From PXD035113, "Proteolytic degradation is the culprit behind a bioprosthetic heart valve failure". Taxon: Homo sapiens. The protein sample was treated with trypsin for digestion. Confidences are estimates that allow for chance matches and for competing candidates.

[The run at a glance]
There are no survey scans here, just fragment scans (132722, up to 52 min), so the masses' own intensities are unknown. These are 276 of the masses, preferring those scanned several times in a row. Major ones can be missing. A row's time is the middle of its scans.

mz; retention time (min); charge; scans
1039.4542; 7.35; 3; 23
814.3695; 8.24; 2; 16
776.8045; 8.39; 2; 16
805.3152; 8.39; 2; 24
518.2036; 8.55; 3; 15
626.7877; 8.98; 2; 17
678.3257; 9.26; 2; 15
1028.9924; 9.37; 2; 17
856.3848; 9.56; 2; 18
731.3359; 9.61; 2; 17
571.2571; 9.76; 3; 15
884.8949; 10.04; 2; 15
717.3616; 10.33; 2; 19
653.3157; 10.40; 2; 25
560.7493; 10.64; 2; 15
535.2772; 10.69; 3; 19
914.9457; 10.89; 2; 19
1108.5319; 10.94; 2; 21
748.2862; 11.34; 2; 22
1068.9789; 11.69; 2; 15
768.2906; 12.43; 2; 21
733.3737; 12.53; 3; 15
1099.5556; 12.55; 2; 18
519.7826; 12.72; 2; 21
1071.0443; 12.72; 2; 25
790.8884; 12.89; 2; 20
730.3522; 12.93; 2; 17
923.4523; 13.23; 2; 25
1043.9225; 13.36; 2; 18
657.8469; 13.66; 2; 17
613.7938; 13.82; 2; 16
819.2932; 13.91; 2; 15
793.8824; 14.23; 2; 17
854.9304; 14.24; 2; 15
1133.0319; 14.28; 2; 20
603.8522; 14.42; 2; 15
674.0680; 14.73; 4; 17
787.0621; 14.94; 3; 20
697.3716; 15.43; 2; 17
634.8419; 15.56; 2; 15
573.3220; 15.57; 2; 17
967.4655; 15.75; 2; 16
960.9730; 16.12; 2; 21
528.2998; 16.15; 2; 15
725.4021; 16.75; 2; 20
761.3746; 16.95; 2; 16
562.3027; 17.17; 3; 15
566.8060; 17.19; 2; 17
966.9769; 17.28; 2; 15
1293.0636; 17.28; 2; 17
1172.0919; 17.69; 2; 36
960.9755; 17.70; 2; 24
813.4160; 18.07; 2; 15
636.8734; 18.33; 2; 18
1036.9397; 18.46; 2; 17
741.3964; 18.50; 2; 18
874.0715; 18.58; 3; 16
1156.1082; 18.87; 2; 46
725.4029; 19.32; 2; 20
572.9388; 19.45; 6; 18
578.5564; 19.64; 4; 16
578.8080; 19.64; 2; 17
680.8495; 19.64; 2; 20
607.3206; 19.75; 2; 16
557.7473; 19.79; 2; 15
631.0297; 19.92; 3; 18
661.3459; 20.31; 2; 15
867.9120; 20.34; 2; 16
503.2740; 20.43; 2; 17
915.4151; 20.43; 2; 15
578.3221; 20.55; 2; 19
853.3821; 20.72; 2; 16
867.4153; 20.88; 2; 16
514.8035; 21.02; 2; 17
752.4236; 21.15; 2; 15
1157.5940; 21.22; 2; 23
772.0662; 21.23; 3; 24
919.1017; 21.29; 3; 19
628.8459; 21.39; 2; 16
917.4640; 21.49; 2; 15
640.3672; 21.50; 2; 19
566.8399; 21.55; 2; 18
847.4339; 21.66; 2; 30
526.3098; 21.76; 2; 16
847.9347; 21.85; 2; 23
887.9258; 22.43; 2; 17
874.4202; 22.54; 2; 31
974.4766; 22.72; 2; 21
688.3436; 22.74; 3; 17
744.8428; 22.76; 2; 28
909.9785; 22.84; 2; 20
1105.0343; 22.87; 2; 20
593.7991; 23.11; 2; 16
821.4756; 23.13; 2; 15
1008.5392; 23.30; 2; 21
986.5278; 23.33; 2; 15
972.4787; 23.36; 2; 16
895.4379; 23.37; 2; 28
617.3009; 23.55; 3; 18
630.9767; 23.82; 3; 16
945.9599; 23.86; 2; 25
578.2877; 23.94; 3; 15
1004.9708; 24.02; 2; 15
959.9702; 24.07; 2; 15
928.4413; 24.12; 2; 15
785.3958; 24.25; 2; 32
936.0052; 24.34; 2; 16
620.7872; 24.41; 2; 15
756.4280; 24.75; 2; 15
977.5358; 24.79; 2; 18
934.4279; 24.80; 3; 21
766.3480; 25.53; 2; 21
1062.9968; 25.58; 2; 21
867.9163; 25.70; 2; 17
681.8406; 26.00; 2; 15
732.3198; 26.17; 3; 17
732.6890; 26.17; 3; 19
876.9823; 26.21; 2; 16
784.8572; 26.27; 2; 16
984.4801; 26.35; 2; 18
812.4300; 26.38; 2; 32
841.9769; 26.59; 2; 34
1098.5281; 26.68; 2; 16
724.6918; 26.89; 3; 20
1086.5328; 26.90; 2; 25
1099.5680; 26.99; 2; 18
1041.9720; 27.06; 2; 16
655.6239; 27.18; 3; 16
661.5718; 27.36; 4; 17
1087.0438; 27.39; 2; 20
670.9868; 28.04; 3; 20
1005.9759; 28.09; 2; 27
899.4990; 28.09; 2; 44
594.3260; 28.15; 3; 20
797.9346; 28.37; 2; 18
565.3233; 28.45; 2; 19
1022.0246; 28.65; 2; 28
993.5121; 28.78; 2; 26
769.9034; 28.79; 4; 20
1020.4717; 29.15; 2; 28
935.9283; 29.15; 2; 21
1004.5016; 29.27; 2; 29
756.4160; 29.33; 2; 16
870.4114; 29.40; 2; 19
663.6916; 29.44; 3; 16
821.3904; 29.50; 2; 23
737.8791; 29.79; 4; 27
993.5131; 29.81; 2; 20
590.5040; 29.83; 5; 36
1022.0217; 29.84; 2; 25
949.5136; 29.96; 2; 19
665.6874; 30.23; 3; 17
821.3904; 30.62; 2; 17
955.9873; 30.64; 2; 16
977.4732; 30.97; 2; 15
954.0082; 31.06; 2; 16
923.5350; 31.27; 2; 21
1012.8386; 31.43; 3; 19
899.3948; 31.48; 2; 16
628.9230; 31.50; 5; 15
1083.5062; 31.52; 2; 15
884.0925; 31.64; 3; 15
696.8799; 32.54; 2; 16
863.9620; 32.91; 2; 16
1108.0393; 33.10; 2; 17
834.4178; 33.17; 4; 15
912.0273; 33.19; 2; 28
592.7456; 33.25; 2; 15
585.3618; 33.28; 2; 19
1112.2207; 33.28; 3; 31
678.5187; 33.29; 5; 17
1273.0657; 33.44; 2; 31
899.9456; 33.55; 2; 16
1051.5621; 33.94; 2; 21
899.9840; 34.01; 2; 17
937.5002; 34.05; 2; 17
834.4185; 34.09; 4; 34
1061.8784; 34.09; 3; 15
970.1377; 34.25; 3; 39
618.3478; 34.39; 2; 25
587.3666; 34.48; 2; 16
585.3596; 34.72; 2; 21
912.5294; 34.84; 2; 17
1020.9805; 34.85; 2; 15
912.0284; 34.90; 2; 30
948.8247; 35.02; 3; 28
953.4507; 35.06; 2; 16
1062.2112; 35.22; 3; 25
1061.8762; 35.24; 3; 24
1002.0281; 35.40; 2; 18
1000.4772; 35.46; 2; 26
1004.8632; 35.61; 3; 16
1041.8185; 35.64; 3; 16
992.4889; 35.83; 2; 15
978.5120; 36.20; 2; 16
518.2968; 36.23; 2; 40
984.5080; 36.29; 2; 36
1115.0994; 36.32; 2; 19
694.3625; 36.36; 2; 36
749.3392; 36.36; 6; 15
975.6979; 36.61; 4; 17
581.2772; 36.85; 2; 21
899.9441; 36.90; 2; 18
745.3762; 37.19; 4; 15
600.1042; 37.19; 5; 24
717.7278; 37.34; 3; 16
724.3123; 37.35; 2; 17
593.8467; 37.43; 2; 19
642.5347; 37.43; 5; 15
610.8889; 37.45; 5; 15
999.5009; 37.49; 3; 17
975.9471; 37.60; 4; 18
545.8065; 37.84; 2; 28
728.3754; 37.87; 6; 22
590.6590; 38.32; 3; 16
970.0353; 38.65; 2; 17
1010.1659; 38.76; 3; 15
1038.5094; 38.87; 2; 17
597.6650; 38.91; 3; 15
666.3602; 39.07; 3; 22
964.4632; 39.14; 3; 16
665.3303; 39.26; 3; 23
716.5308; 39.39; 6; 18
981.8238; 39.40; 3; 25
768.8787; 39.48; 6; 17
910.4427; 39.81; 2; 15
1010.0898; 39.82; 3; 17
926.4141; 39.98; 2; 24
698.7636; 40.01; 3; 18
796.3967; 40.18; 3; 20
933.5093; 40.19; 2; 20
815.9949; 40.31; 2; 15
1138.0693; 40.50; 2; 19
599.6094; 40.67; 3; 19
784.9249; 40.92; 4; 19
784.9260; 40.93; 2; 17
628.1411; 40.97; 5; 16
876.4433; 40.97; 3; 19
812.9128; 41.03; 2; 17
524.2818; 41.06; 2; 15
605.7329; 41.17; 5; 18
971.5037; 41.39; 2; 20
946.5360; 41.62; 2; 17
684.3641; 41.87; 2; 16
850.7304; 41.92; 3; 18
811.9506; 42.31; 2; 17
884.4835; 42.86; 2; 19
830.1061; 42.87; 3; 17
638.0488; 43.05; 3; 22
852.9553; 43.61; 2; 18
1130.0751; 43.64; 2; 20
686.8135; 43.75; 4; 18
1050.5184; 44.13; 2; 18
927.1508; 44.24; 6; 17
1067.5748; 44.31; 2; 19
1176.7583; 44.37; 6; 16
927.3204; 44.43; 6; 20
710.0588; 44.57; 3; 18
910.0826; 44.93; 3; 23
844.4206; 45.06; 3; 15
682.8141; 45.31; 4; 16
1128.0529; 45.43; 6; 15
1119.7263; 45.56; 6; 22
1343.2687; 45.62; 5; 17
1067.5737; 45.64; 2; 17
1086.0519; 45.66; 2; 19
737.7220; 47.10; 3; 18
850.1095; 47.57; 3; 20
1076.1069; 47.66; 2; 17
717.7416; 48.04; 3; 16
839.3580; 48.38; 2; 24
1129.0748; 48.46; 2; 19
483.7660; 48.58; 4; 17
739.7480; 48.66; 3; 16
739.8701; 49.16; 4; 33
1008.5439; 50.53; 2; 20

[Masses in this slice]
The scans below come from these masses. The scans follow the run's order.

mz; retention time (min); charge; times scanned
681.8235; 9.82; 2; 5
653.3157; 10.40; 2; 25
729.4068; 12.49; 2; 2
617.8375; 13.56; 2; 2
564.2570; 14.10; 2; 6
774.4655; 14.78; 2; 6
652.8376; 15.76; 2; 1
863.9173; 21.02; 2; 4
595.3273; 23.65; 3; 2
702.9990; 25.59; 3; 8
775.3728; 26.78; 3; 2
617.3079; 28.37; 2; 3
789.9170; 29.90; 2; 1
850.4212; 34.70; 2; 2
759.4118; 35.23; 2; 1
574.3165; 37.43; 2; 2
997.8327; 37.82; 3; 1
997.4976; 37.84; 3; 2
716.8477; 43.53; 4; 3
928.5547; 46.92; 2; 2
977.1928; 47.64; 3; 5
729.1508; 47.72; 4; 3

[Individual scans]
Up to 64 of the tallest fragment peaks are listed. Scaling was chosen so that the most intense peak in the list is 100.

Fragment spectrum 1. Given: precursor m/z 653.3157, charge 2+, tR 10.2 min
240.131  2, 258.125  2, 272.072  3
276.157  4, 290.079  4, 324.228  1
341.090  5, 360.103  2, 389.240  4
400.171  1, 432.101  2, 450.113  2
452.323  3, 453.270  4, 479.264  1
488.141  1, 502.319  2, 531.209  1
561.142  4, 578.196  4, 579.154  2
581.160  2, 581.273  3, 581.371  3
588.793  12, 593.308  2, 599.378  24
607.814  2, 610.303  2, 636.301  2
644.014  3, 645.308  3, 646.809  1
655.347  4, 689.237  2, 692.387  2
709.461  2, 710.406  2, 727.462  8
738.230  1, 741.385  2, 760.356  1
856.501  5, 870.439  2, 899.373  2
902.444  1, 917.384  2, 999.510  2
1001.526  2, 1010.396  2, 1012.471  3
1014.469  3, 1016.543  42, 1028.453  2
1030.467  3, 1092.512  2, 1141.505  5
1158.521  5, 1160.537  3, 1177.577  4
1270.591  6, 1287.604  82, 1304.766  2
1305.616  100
Interpreted peaks: 272.072: b2-H2O; 276.157: y2; 290.079: b2; 324.228: int PLL; 389.240: y3; 432.101: b3-H2O; 450.113: b3; 452.323: int KPLL; 453.270: int PLLE; 502.319: y4; 561.142: b4-H2O; 579.154: b4; 581.371: y5-H2O; 588.793: y9++; 599.378: y5; 689.237: b5-H2O; 709.461: y6-H2O; 727.462: y6; 856.501: y7; 899.373: b7-H2O; 917.384: b7; 999.510: y8-NH3; 1012.471: b8-H2O; 1016.543: y8; 1030.467: b8; 1141.505: b9-H2O; 1305.616: p
Proposed peptide: EC(+57.02)C(+57.02)EKPLLEK
Confidence in the match: firm, 99%

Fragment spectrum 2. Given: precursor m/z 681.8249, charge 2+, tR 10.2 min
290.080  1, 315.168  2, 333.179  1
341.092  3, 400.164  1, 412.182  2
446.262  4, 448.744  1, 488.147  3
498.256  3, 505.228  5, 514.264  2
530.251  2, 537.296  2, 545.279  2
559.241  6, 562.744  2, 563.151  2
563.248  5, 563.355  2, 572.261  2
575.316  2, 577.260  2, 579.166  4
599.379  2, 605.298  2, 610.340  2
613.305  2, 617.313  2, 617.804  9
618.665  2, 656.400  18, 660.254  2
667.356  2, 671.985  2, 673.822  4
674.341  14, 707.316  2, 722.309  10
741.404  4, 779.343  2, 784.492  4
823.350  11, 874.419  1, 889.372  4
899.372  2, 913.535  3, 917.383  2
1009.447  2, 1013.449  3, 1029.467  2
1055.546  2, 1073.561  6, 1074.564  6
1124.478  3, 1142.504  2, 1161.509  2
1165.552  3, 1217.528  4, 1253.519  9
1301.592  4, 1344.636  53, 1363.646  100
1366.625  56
Interpreted peaks: 290.080: b2; 315.168: y2-H2O; 333.179: y2; 446.262: y3; 537.296: y8++; 617.313: y9++; 656.400: y5; 784.492: y6; 899.372: b7-H2O; 913.535: y7; 917.383: b7; 1013.449: b8-NH3; 1055.546: y8-H2O; 1073.561: y8; 1074.564: y8 M+1
Proposed peptide: EC(+57.02)C(+57.02)EKPLLE(+57.02)K
Confidence in the match: speculative, 35%

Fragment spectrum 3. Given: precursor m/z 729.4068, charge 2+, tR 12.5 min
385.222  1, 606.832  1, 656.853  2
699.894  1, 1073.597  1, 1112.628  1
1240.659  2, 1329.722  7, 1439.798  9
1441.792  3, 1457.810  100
Interpreted peaks: 385.222: b3; 1073.597: y9; 1112.628: b9; 1240.659: b10; 1457.810: p
Proposed peptide: RLDRLEETVQAK
Confidence in the match: good, 90%

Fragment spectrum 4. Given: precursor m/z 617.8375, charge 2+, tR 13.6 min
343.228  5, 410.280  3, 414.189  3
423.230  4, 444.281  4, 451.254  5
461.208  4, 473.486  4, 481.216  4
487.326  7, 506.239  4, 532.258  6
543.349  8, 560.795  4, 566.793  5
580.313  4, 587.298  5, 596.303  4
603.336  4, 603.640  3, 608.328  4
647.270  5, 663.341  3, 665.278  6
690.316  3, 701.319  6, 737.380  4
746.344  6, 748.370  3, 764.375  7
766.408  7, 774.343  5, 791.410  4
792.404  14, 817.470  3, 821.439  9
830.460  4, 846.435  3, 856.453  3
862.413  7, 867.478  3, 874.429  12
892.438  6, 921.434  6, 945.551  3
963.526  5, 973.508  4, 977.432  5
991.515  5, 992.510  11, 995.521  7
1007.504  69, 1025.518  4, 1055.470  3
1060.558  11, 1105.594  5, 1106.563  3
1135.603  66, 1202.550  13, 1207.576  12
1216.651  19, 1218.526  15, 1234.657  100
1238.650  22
Interpreted peaks: 444.281: y4; 543.349: y5; 821.439: y7; 874.429: b8-H2O; 892.438: b8; 991.515: b9; 1007.504: y9; 1135.603: y10
Proposed peptide: VKGEYDVTVPK
Confidence in the match: firm, 99%

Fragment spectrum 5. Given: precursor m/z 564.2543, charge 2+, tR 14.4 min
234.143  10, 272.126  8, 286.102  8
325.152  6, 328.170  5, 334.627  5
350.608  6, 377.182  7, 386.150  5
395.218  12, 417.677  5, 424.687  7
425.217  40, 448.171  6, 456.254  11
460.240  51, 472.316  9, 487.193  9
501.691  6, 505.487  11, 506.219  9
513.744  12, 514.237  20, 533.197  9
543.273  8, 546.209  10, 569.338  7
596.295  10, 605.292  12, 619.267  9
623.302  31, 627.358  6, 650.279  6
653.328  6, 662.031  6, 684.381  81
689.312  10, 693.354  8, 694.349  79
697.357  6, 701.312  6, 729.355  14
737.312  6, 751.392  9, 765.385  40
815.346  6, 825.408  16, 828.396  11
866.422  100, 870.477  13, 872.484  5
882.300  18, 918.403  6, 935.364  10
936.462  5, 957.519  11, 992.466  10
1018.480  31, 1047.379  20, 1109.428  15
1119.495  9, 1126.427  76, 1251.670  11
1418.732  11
Interpreted peaks: 234.143: y2; 460.240: y4; 487.193: b5-H2O; 605.292: y5-H2O; 623.302: y5; 694.349: y6; 765.385: y7; 866.422: y8
Proposed peptide: TC(+57.02)TAAYPESK
Confidence in the match: firm, 99%

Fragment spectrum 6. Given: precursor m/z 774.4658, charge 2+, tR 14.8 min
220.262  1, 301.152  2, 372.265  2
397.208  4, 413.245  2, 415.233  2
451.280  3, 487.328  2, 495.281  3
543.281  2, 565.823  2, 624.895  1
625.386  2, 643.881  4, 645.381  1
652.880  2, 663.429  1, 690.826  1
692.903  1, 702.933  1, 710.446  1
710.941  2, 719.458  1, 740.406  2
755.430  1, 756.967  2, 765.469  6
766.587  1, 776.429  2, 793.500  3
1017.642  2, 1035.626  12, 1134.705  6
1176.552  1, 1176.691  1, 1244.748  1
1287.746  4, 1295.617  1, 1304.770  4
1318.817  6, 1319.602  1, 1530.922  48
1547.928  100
Interpreted peaks: 301.152: b3; 372.265: y3; 397.208: b4-NH3; 643.881: b11-H2O++; 652.880: b11++; 692.903: b12-NH3++; 710.446: y12++; 755.430: b7; 765.469: p-H2O++; 793.500: y6; 1035.626: y8; 1134.705: y9; 1176.691: b10; 1287.746: b11-NH3; 1304.770: b11; 1318.817: y11; 1547.928: p
Proposed peptide: QTALVELLK(+43.01)HKPK
Confidence in the match: fair, 75%
Next best: QTALVELLKHK(+43.01)PK - speculative, 10%

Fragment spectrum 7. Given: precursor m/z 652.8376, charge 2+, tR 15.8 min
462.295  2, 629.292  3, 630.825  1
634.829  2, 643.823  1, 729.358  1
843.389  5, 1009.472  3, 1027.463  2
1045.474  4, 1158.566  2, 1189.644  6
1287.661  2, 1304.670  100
Interpreted peaks: 462.295: y4; 629.292: b5; 843.389: b7; 1027.463: b9-H2O; 1045.474: b9; 1158.566: b10; 1189.644: y10; 1304.670: p
Proposed peptide: DRDLEVDTTLK
Confidence in the match: firm, 99%

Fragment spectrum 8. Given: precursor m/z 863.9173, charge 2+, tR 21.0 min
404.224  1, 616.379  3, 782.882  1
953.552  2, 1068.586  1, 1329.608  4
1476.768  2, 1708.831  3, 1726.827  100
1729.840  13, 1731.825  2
Interpreted peaks: 404.224: y3; 616.379: y5; 953.552: y8; 1068.586: y9; 1726.827: p
Proposed peptide: YSFC(+57.02)TDHTVLVQTR
Confidence in the match: good, 90%

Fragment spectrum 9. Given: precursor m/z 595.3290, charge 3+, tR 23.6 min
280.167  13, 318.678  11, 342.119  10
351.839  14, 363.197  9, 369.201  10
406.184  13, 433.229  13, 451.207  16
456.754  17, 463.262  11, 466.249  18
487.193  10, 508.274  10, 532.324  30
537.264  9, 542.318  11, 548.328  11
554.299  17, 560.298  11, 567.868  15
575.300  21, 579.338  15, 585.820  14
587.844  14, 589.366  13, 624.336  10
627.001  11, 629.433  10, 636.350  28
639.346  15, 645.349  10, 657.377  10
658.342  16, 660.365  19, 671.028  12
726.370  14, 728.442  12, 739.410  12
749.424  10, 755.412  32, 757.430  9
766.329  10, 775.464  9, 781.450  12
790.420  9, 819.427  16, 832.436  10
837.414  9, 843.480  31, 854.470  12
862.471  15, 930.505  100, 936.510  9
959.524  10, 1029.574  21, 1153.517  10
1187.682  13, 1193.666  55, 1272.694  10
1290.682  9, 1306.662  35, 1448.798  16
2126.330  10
Interpreted peaks: 369.201: b8-H2O++; 456.754: y8-H2O++; 532.324: y4; 585.820: y11-NH3++; 755.412: b8; 843.480: y7; 854.470: b9; 930.505: y8; 1029.574: y9
Proposed peptide: NGKPVTTGVSET(-18.01)VFLPR
Confidence in the match: speculative, 20%
Next best: NGKPVTTGVSE(-18.01)TVFLPR - speculative, 15%

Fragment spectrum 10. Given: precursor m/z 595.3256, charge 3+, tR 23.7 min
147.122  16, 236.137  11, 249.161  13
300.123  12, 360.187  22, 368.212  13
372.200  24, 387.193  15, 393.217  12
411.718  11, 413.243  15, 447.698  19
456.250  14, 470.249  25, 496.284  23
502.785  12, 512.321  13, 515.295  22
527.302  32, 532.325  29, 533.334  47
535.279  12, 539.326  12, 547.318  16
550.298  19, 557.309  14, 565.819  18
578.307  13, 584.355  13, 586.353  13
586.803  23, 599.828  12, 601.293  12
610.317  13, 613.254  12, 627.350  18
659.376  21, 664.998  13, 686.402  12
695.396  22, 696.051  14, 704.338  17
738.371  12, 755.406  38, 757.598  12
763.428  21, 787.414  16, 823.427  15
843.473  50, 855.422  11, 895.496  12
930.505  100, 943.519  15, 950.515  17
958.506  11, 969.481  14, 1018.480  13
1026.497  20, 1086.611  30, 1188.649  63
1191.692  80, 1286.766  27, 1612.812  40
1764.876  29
Interpreted peaks: 496.284: b5; 515.295: y9++; 532.325: y4; 755.406: b8; 843.473: y7; 930.505: y8
Proposed peptide: NGKPVTTGVSET(-18.01)VFLPR
Confidence in the match: speculative, 25%
Next best: NGKPVTTGVSE(-18.01)TVFLPR - speculative, 15%

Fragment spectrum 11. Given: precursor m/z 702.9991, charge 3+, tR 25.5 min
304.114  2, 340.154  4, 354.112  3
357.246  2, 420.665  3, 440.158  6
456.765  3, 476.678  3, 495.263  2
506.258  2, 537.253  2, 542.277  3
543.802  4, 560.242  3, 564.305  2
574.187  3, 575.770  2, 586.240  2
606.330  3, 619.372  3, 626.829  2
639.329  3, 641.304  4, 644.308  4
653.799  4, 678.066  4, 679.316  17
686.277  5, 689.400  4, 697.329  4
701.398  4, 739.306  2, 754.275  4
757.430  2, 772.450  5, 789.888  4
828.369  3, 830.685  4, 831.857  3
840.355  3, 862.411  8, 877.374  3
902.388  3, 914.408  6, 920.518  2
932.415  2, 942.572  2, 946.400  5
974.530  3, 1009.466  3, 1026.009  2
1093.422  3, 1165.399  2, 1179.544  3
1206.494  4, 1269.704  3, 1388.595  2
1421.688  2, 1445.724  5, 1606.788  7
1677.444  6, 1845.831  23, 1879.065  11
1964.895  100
Interpreted peaks: 357.246: y3; 543.802: y10++; 679.316: y18+++; 697.329: p-NH3+++; 701.398: y6; 739.306: b14++; 772.450: y7; 932.415: b17++; 1009.466: y18-H2O++; 1388.595: b13-H2O; 1445.724: y13; 1845.831: b17-H2O; 1964.895: y17
Proposed peptide: AAFT(-18.01)EC(+57.02)C(+57.02)QAADKAAC(+57.02)LLPK
Confidence in the match: speculative, 25%
Next best: AAFTE(-18.01)C(+57.02)C(+57.02)QAADKAAC(+57.02)LLPK - speculative, 15%

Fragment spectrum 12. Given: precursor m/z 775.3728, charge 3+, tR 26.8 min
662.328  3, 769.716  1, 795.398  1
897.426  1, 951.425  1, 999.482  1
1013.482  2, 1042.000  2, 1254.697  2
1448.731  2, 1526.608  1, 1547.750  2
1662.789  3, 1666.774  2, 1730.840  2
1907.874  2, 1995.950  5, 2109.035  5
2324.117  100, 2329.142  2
Interpreted peaks: 662.328: y5; 795.398: b7; 1013.482: y8; 1547.750: b13; 1662.789: b14; 1666.774: y13; 1995.950: y16; 2109.035: y17; 2324.117: p
Proposed peptide: SQLSELHC(+57.02)DKLHVDPENFR
Confidence in the match: good, 90%

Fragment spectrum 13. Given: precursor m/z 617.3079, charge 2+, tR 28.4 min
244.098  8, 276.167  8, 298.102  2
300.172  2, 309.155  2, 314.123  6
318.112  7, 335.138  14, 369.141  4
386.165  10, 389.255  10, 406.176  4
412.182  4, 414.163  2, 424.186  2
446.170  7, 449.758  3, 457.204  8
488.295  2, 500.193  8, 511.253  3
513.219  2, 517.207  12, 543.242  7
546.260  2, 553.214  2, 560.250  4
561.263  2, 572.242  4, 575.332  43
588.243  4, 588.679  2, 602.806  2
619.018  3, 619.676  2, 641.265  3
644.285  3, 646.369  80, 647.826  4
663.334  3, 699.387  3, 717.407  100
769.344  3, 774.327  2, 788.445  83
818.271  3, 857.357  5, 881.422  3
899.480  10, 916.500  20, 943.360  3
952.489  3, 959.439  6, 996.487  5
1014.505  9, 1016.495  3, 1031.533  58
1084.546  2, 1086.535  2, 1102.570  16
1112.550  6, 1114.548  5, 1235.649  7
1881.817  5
Interpreted peaks: 276.167: y2; 300.172: int WL; 318.112: b3; 386.165: int ADQA; 389.255: y3; 446.170: b4; 517.207: b5; 560.250: a6; 575.332: y4; 588.243: b6; 641.265: b7-H2O; 646.369: y5; 699.387: y6-H2O; 717.407: y6; 788.445: y7; 899.480: y8-NH3; 916.500: y8; 1014.505: y9-NH3; 1031.533: y9; 1084.546: y10-H2O; 1102.570: y10
Proposed peptide: MADQAAAWLTR
Confidence in the match: firm, 99%

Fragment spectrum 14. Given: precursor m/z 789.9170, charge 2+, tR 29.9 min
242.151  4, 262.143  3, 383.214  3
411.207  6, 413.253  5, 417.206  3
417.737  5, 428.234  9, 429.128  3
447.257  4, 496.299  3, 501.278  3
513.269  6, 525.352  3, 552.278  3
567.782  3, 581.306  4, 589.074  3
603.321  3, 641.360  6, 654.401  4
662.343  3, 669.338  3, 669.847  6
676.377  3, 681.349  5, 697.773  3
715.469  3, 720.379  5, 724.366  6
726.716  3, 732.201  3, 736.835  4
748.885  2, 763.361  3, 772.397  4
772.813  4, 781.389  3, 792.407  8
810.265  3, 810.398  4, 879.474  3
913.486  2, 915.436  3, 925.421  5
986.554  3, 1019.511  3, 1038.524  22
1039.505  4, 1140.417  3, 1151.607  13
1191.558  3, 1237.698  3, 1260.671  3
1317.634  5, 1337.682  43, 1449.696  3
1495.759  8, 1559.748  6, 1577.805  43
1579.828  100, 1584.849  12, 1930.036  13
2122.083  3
Interpreted peaks: 242.151: b2; 262.143: y2; 411.207: b3-NH3; 428.234: b3; 447.257: y4; 567.782: y10-NH3++; 654.401: b5; 669.338: y11++; 681.349: y6; 724.366: y12-H2O++; 781.389: p-NH3++; 792.407: y7-H2O; 810.398: y7; 925.421: y8; 1038.524: y9; 1151.607: y10; 1260.671: b10; 1337.682: y11
Proposed peptide: LQWLLDESFKGDK
Confidence in the match: good, 90%

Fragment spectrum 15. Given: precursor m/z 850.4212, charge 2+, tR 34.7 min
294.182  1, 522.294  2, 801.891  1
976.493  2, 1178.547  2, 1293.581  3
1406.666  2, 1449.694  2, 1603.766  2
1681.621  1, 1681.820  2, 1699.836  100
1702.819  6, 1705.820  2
Interpreted peaks: 294.182: b3; 522.294: b5; 801.891: y14++; 976.493: y8; 1178.547: y10; 1293.581: y11; 1406.666: y12; 1699.836: p
Proposed peptide: PPVLDSDGSFFLYSR
Confidence in the match: good, 90%

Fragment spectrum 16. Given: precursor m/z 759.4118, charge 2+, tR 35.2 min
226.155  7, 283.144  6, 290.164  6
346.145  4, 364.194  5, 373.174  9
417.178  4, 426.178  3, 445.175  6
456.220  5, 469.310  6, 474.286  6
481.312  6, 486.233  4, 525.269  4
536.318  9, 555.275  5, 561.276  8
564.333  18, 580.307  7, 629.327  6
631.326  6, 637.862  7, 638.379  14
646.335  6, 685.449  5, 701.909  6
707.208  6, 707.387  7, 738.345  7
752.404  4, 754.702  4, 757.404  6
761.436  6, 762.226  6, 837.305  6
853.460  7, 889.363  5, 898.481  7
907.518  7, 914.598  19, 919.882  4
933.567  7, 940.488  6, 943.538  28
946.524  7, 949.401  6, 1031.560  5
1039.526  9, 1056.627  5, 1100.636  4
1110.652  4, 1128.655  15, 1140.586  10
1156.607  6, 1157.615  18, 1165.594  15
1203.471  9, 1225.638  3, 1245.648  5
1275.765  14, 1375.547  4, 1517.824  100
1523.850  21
Interpreted peaks: 445.175: b4-NH3; 564.333: y10++; 637.862: y11++; 701.909: y12++; 943.538: y8; 1056.627: y9; 1110.652: y10-NH3; 1156.607: b10; 1225.638: b11-H2O
Proposed peptide: DQFALAFHLISQK
Confidence in the match: good, 90%

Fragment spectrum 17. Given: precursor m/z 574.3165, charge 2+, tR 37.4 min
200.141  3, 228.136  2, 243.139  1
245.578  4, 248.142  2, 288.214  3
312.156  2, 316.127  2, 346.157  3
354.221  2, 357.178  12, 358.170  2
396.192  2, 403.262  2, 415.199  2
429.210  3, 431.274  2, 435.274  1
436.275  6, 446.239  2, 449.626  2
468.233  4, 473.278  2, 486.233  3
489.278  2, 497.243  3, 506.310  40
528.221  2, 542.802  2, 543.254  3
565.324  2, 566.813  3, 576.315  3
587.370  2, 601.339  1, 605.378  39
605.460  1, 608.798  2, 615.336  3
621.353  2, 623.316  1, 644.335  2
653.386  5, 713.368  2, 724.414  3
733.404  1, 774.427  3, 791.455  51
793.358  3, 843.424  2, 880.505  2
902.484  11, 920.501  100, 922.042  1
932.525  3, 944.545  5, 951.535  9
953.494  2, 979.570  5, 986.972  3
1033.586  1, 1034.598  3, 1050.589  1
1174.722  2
Interpreted peaks: 200.141: a2; 228.136: b2; 357.178: b3; 435.274: y3; 486.233: int EWLG; 543.254: b4; 605.378: y5; 713.368: b6; 774.427: y6-NH3; 791.455: y6; 902.484: y7-H2O; 920.501: y7; 1033.586: y8
Proposed peptide: (+43.01)-ALEWLGFIR
Confidence in the match: good, 85%

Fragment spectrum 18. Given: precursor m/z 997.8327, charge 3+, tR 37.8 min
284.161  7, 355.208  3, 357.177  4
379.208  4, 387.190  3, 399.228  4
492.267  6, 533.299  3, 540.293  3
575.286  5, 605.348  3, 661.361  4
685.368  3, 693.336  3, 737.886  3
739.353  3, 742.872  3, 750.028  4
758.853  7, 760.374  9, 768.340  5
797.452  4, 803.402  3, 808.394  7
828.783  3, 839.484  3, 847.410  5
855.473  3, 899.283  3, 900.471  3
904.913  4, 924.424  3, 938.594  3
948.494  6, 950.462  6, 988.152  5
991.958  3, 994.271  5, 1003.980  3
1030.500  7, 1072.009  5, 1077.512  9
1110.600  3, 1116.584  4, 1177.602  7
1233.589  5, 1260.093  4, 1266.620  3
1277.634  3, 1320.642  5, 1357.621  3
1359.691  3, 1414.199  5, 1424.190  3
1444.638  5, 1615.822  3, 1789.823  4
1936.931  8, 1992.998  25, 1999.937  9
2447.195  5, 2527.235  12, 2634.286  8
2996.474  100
Interpreted peaks: 533.299: y5; 661.361: y6; 758.853: b13++; 808.394: b14++; 948.494: y8; 1077.512: y9; 1277.634: y11; 1357.621: b24-H2O++; 1359.691: y12-NH3; 1414.199: b25-H2O++; 2634.286: y23
Proposed peptide: MLLADQGQSWKEEVVTVETWQEGSLK
Confidence in the match: good, 90%

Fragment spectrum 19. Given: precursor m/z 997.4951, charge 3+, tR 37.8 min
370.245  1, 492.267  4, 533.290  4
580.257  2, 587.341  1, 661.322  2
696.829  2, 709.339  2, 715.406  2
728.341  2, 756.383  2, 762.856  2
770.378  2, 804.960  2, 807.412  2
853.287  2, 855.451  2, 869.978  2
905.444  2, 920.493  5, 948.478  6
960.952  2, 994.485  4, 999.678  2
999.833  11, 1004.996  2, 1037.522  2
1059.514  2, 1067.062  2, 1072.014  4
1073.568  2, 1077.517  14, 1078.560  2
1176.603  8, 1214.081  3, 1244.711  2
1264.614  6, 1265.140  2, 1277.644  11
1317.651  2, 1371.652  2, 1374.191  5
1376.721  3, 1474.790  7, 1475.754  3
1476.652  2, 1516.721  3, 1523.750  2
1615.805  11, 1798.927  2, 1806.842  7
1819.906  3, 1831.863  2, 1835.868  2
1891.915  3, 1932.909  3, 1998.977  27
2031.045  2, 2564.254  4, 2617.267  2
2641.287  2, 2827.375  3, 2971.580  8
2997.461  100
Interpreted peaks: none made
Proposed peptide: no reliable match

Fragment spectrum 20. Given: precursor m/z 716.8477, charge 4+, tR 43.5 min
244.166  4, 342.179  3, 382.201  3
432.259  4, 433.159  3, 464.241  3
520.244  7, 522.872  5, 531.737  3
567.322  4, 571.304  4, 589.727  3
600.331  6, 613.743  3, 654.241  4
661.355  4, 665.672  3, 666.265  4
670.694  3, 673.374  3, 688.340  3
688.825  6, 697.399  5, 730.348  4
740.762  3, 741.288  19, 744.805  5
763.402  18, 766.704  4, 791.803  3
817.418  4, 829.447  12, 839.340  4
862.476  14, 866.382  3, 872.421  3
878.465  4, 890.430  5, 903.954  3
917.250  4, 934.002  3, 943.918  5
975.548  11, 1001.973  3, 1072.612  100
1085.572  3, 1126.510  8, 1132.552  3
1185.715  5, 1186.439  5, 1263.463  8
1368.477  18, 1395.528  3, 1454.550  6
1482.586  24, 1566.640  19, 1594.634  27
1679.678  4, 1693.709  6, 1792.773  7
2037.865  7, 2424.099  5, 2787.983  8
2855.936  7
Interpreted peaks: 244.166: y2; 382.201: y6++; 520.244: int YIQD; 600.331: y5; 763.402: y6; 862.476: y7; 975.548: y8; 1001.973: b17++; 1072.612: y9; 1566.640: b13; 1679.678: b14; 1792.773: b15
Proposed peptide: VVSM(+15.99)DENFHPLNELIPLVYIQDPK with a calcium ion in place of two protons (+37.947 Da) (unlocalised)
Confidence in the match: speculative, 30%
Next best: VVSMDENFHP(+15.99)LNELIPLVYIQDPK and a calcium ion in place of two protons (+37.947 Da), position not fixed by the fragments - speculative, 5%

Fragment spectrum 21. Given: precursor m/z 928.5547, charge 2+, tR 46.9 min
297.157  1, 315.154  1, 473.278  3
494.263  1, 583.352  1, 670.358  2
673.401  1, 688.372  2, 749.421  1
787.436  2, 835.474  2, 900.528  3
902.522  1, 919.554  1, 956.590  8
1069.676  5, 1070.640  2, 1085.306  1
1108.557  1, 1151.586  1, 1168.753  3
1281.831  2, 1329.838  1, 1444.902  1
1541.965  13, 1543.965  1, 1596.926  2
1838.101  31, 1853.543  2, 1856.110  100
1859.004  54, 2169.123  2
Interpreted peaks: 297.157: b3-H2O; 583.352: b11-H2O++; 670.358: b6-H2O; 673.401: y5; 688.372: b6; 749.421: b13++; 787.436: b7; 900.528: b8; 919.554: p-H2O++; 956.590: y8; 1069.676: y9; 1070.640: b10; 1168.753: y10; 1281.831: y11; 1444.902: y12; 1541.965: y13; 1596.926: b14; 1856.110: p
Proposed peptide: EGKPYLVLGLLWQVIK
Confidence in the match: firm, 99%

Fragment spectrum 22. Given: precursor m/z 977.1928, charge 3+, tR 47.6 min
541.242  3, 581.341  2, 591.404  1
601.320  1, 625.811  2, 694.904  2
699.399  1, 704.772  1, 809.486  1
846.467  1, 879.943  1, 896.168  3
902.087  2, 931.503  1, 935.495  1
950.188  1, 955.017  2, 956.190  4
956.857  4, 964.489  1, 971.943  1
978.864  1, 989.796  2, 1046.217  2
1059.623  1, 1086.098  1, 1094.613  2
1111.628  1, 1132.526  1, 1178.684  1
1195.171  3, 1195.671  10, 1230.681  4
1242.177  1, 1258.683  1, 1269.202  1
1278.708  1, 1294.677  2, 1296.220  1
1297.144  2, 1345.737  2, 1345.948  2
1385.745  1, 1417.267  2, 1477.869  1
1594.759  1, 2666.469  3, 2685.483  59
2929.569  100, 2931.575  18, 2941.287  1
Interpreted peaks: 541.242: b5; 694.904: y12-H2O++; 809.486: y7; 1059.623: y9; 1195.171: y21++; 1230.681: b22++; 1477.869: y13; 2685.483: y24; 2929.569: p
Proposed peptide: PM(+15.99)PQAPALWIETTAYALLHLLLHEGK
Confidence in the match: tentative, 40%
Next best: P(+15.99)MPQAPALWIETTAYALLHLLLHEGK - speculative, 15%; PMP(+15.99)QAPALWIETTAYALLHLLLHEGK - speculative, 5%

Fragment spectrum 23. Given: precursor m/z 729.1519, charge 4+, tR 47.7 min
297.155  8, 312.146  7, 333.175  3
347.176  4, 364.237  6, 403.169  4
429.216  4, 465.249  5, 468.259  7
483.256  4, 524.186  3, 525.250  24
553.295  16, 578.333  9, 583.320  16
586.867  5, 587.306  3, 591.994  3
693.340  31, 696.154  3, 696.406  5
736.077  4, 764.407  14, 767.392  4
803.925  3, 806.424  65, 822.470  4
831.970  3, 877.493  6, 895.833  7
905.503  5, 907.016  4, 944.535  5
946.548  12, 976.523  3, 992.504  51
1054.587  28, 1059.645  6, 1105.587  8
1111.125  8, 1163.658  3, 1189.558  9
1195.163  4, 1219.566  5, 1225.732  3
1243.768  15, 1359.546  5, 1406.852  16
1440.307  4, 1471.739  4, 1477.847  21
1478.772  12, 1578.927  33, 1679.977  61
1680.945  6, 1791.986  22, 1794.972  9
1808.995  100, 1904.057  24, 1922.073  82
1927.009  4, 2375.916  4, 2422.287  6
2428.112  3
Interpreted peaks: 297.155: int PQA; 333.175: y3; 364.237: int LLH; 429.216: int WIE; 465.249: int PQAPA; 468.259: int PALW; 525.250: b5; 578.333: int PQAPAL; 583.320: y5; 586.867: y10++; 693.340: b7; 696.406: y6; 806.424: b8; 831.970: y15-NH3++; 895.833: y24+++; 946.548: y8; 992.504: b9; 1054.587: y18++; 1105.587: b10; 1111.125: y19++; 1195.163: y21++; 1225.732: y11-H2O; 1243.768: y11; 1477.847: y13; 1791.986: y16-NH3; 1808.995: y16; 1904.057: y17-H2O; 1922.073: y17
Proposed peptide: PMPQAPALWIETTAYALLHLLLHEGK
Confidence in the match: firm, 99%

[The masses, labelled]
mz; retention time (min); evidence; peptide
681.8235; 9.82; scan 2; EC(+57.02)C(+57.02)EKPLLE(+57.02)K (only a guess)
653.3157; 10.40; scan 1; EC(+57.02)C(+57.02)EKPLLEK
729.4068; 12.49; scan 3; RLDRLEETVQAK
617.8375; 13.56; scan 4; VKGEYDVTVPK
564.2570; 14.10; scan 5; TC(+57.02)TAAYPESK
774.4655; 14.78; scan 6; QTALVELLK(+43.01)HKPK (site uncertain)
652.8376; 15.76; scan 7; DRDLEVDTTLK
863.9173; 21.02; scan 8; YSFC(+57.02)TDHTVLVQTR
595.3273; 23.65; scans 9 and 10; NGKPVTTGVSET(-18.01)VFLPR (only a guess)
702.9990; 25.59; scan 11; AAFT(-18.01)EC(+57.02)C(+57.02)QAADKAAC(+57.02)LLPK (only a guess)
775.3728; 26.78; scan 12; SQLSELHC(+57.02)DKLHVDPENFR
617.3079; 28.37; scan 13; MADQAAAWLTR
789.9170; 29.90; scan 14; LQWLLDESFKGDK
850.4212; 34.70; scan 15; PPVLDSDGSFFLYSR
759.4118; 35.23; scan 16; DQFALAFHLISQK
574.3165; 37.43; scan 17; (+43.01)-ALEWLGFIR
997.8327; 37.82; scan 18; MLLADQGQSWKEEVVTVETWQEGSLK
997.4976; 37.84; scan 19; unlabelled
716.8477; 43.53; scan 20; VVSM(+15.99)DENFHPLNELIPLVYIQDPK + a calcium ion in place of two protons (+37.947 Da) (site open) (only a guess)
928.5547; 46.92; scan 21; EGKPYLVLGLLWQVIK
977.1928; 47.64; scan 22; PM(+15.99)PQAPALWIETTAYALLHLLLHEGK (only a guess)
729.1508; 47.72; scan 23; PMPQAPALWIETTAYALLHLLLHEGK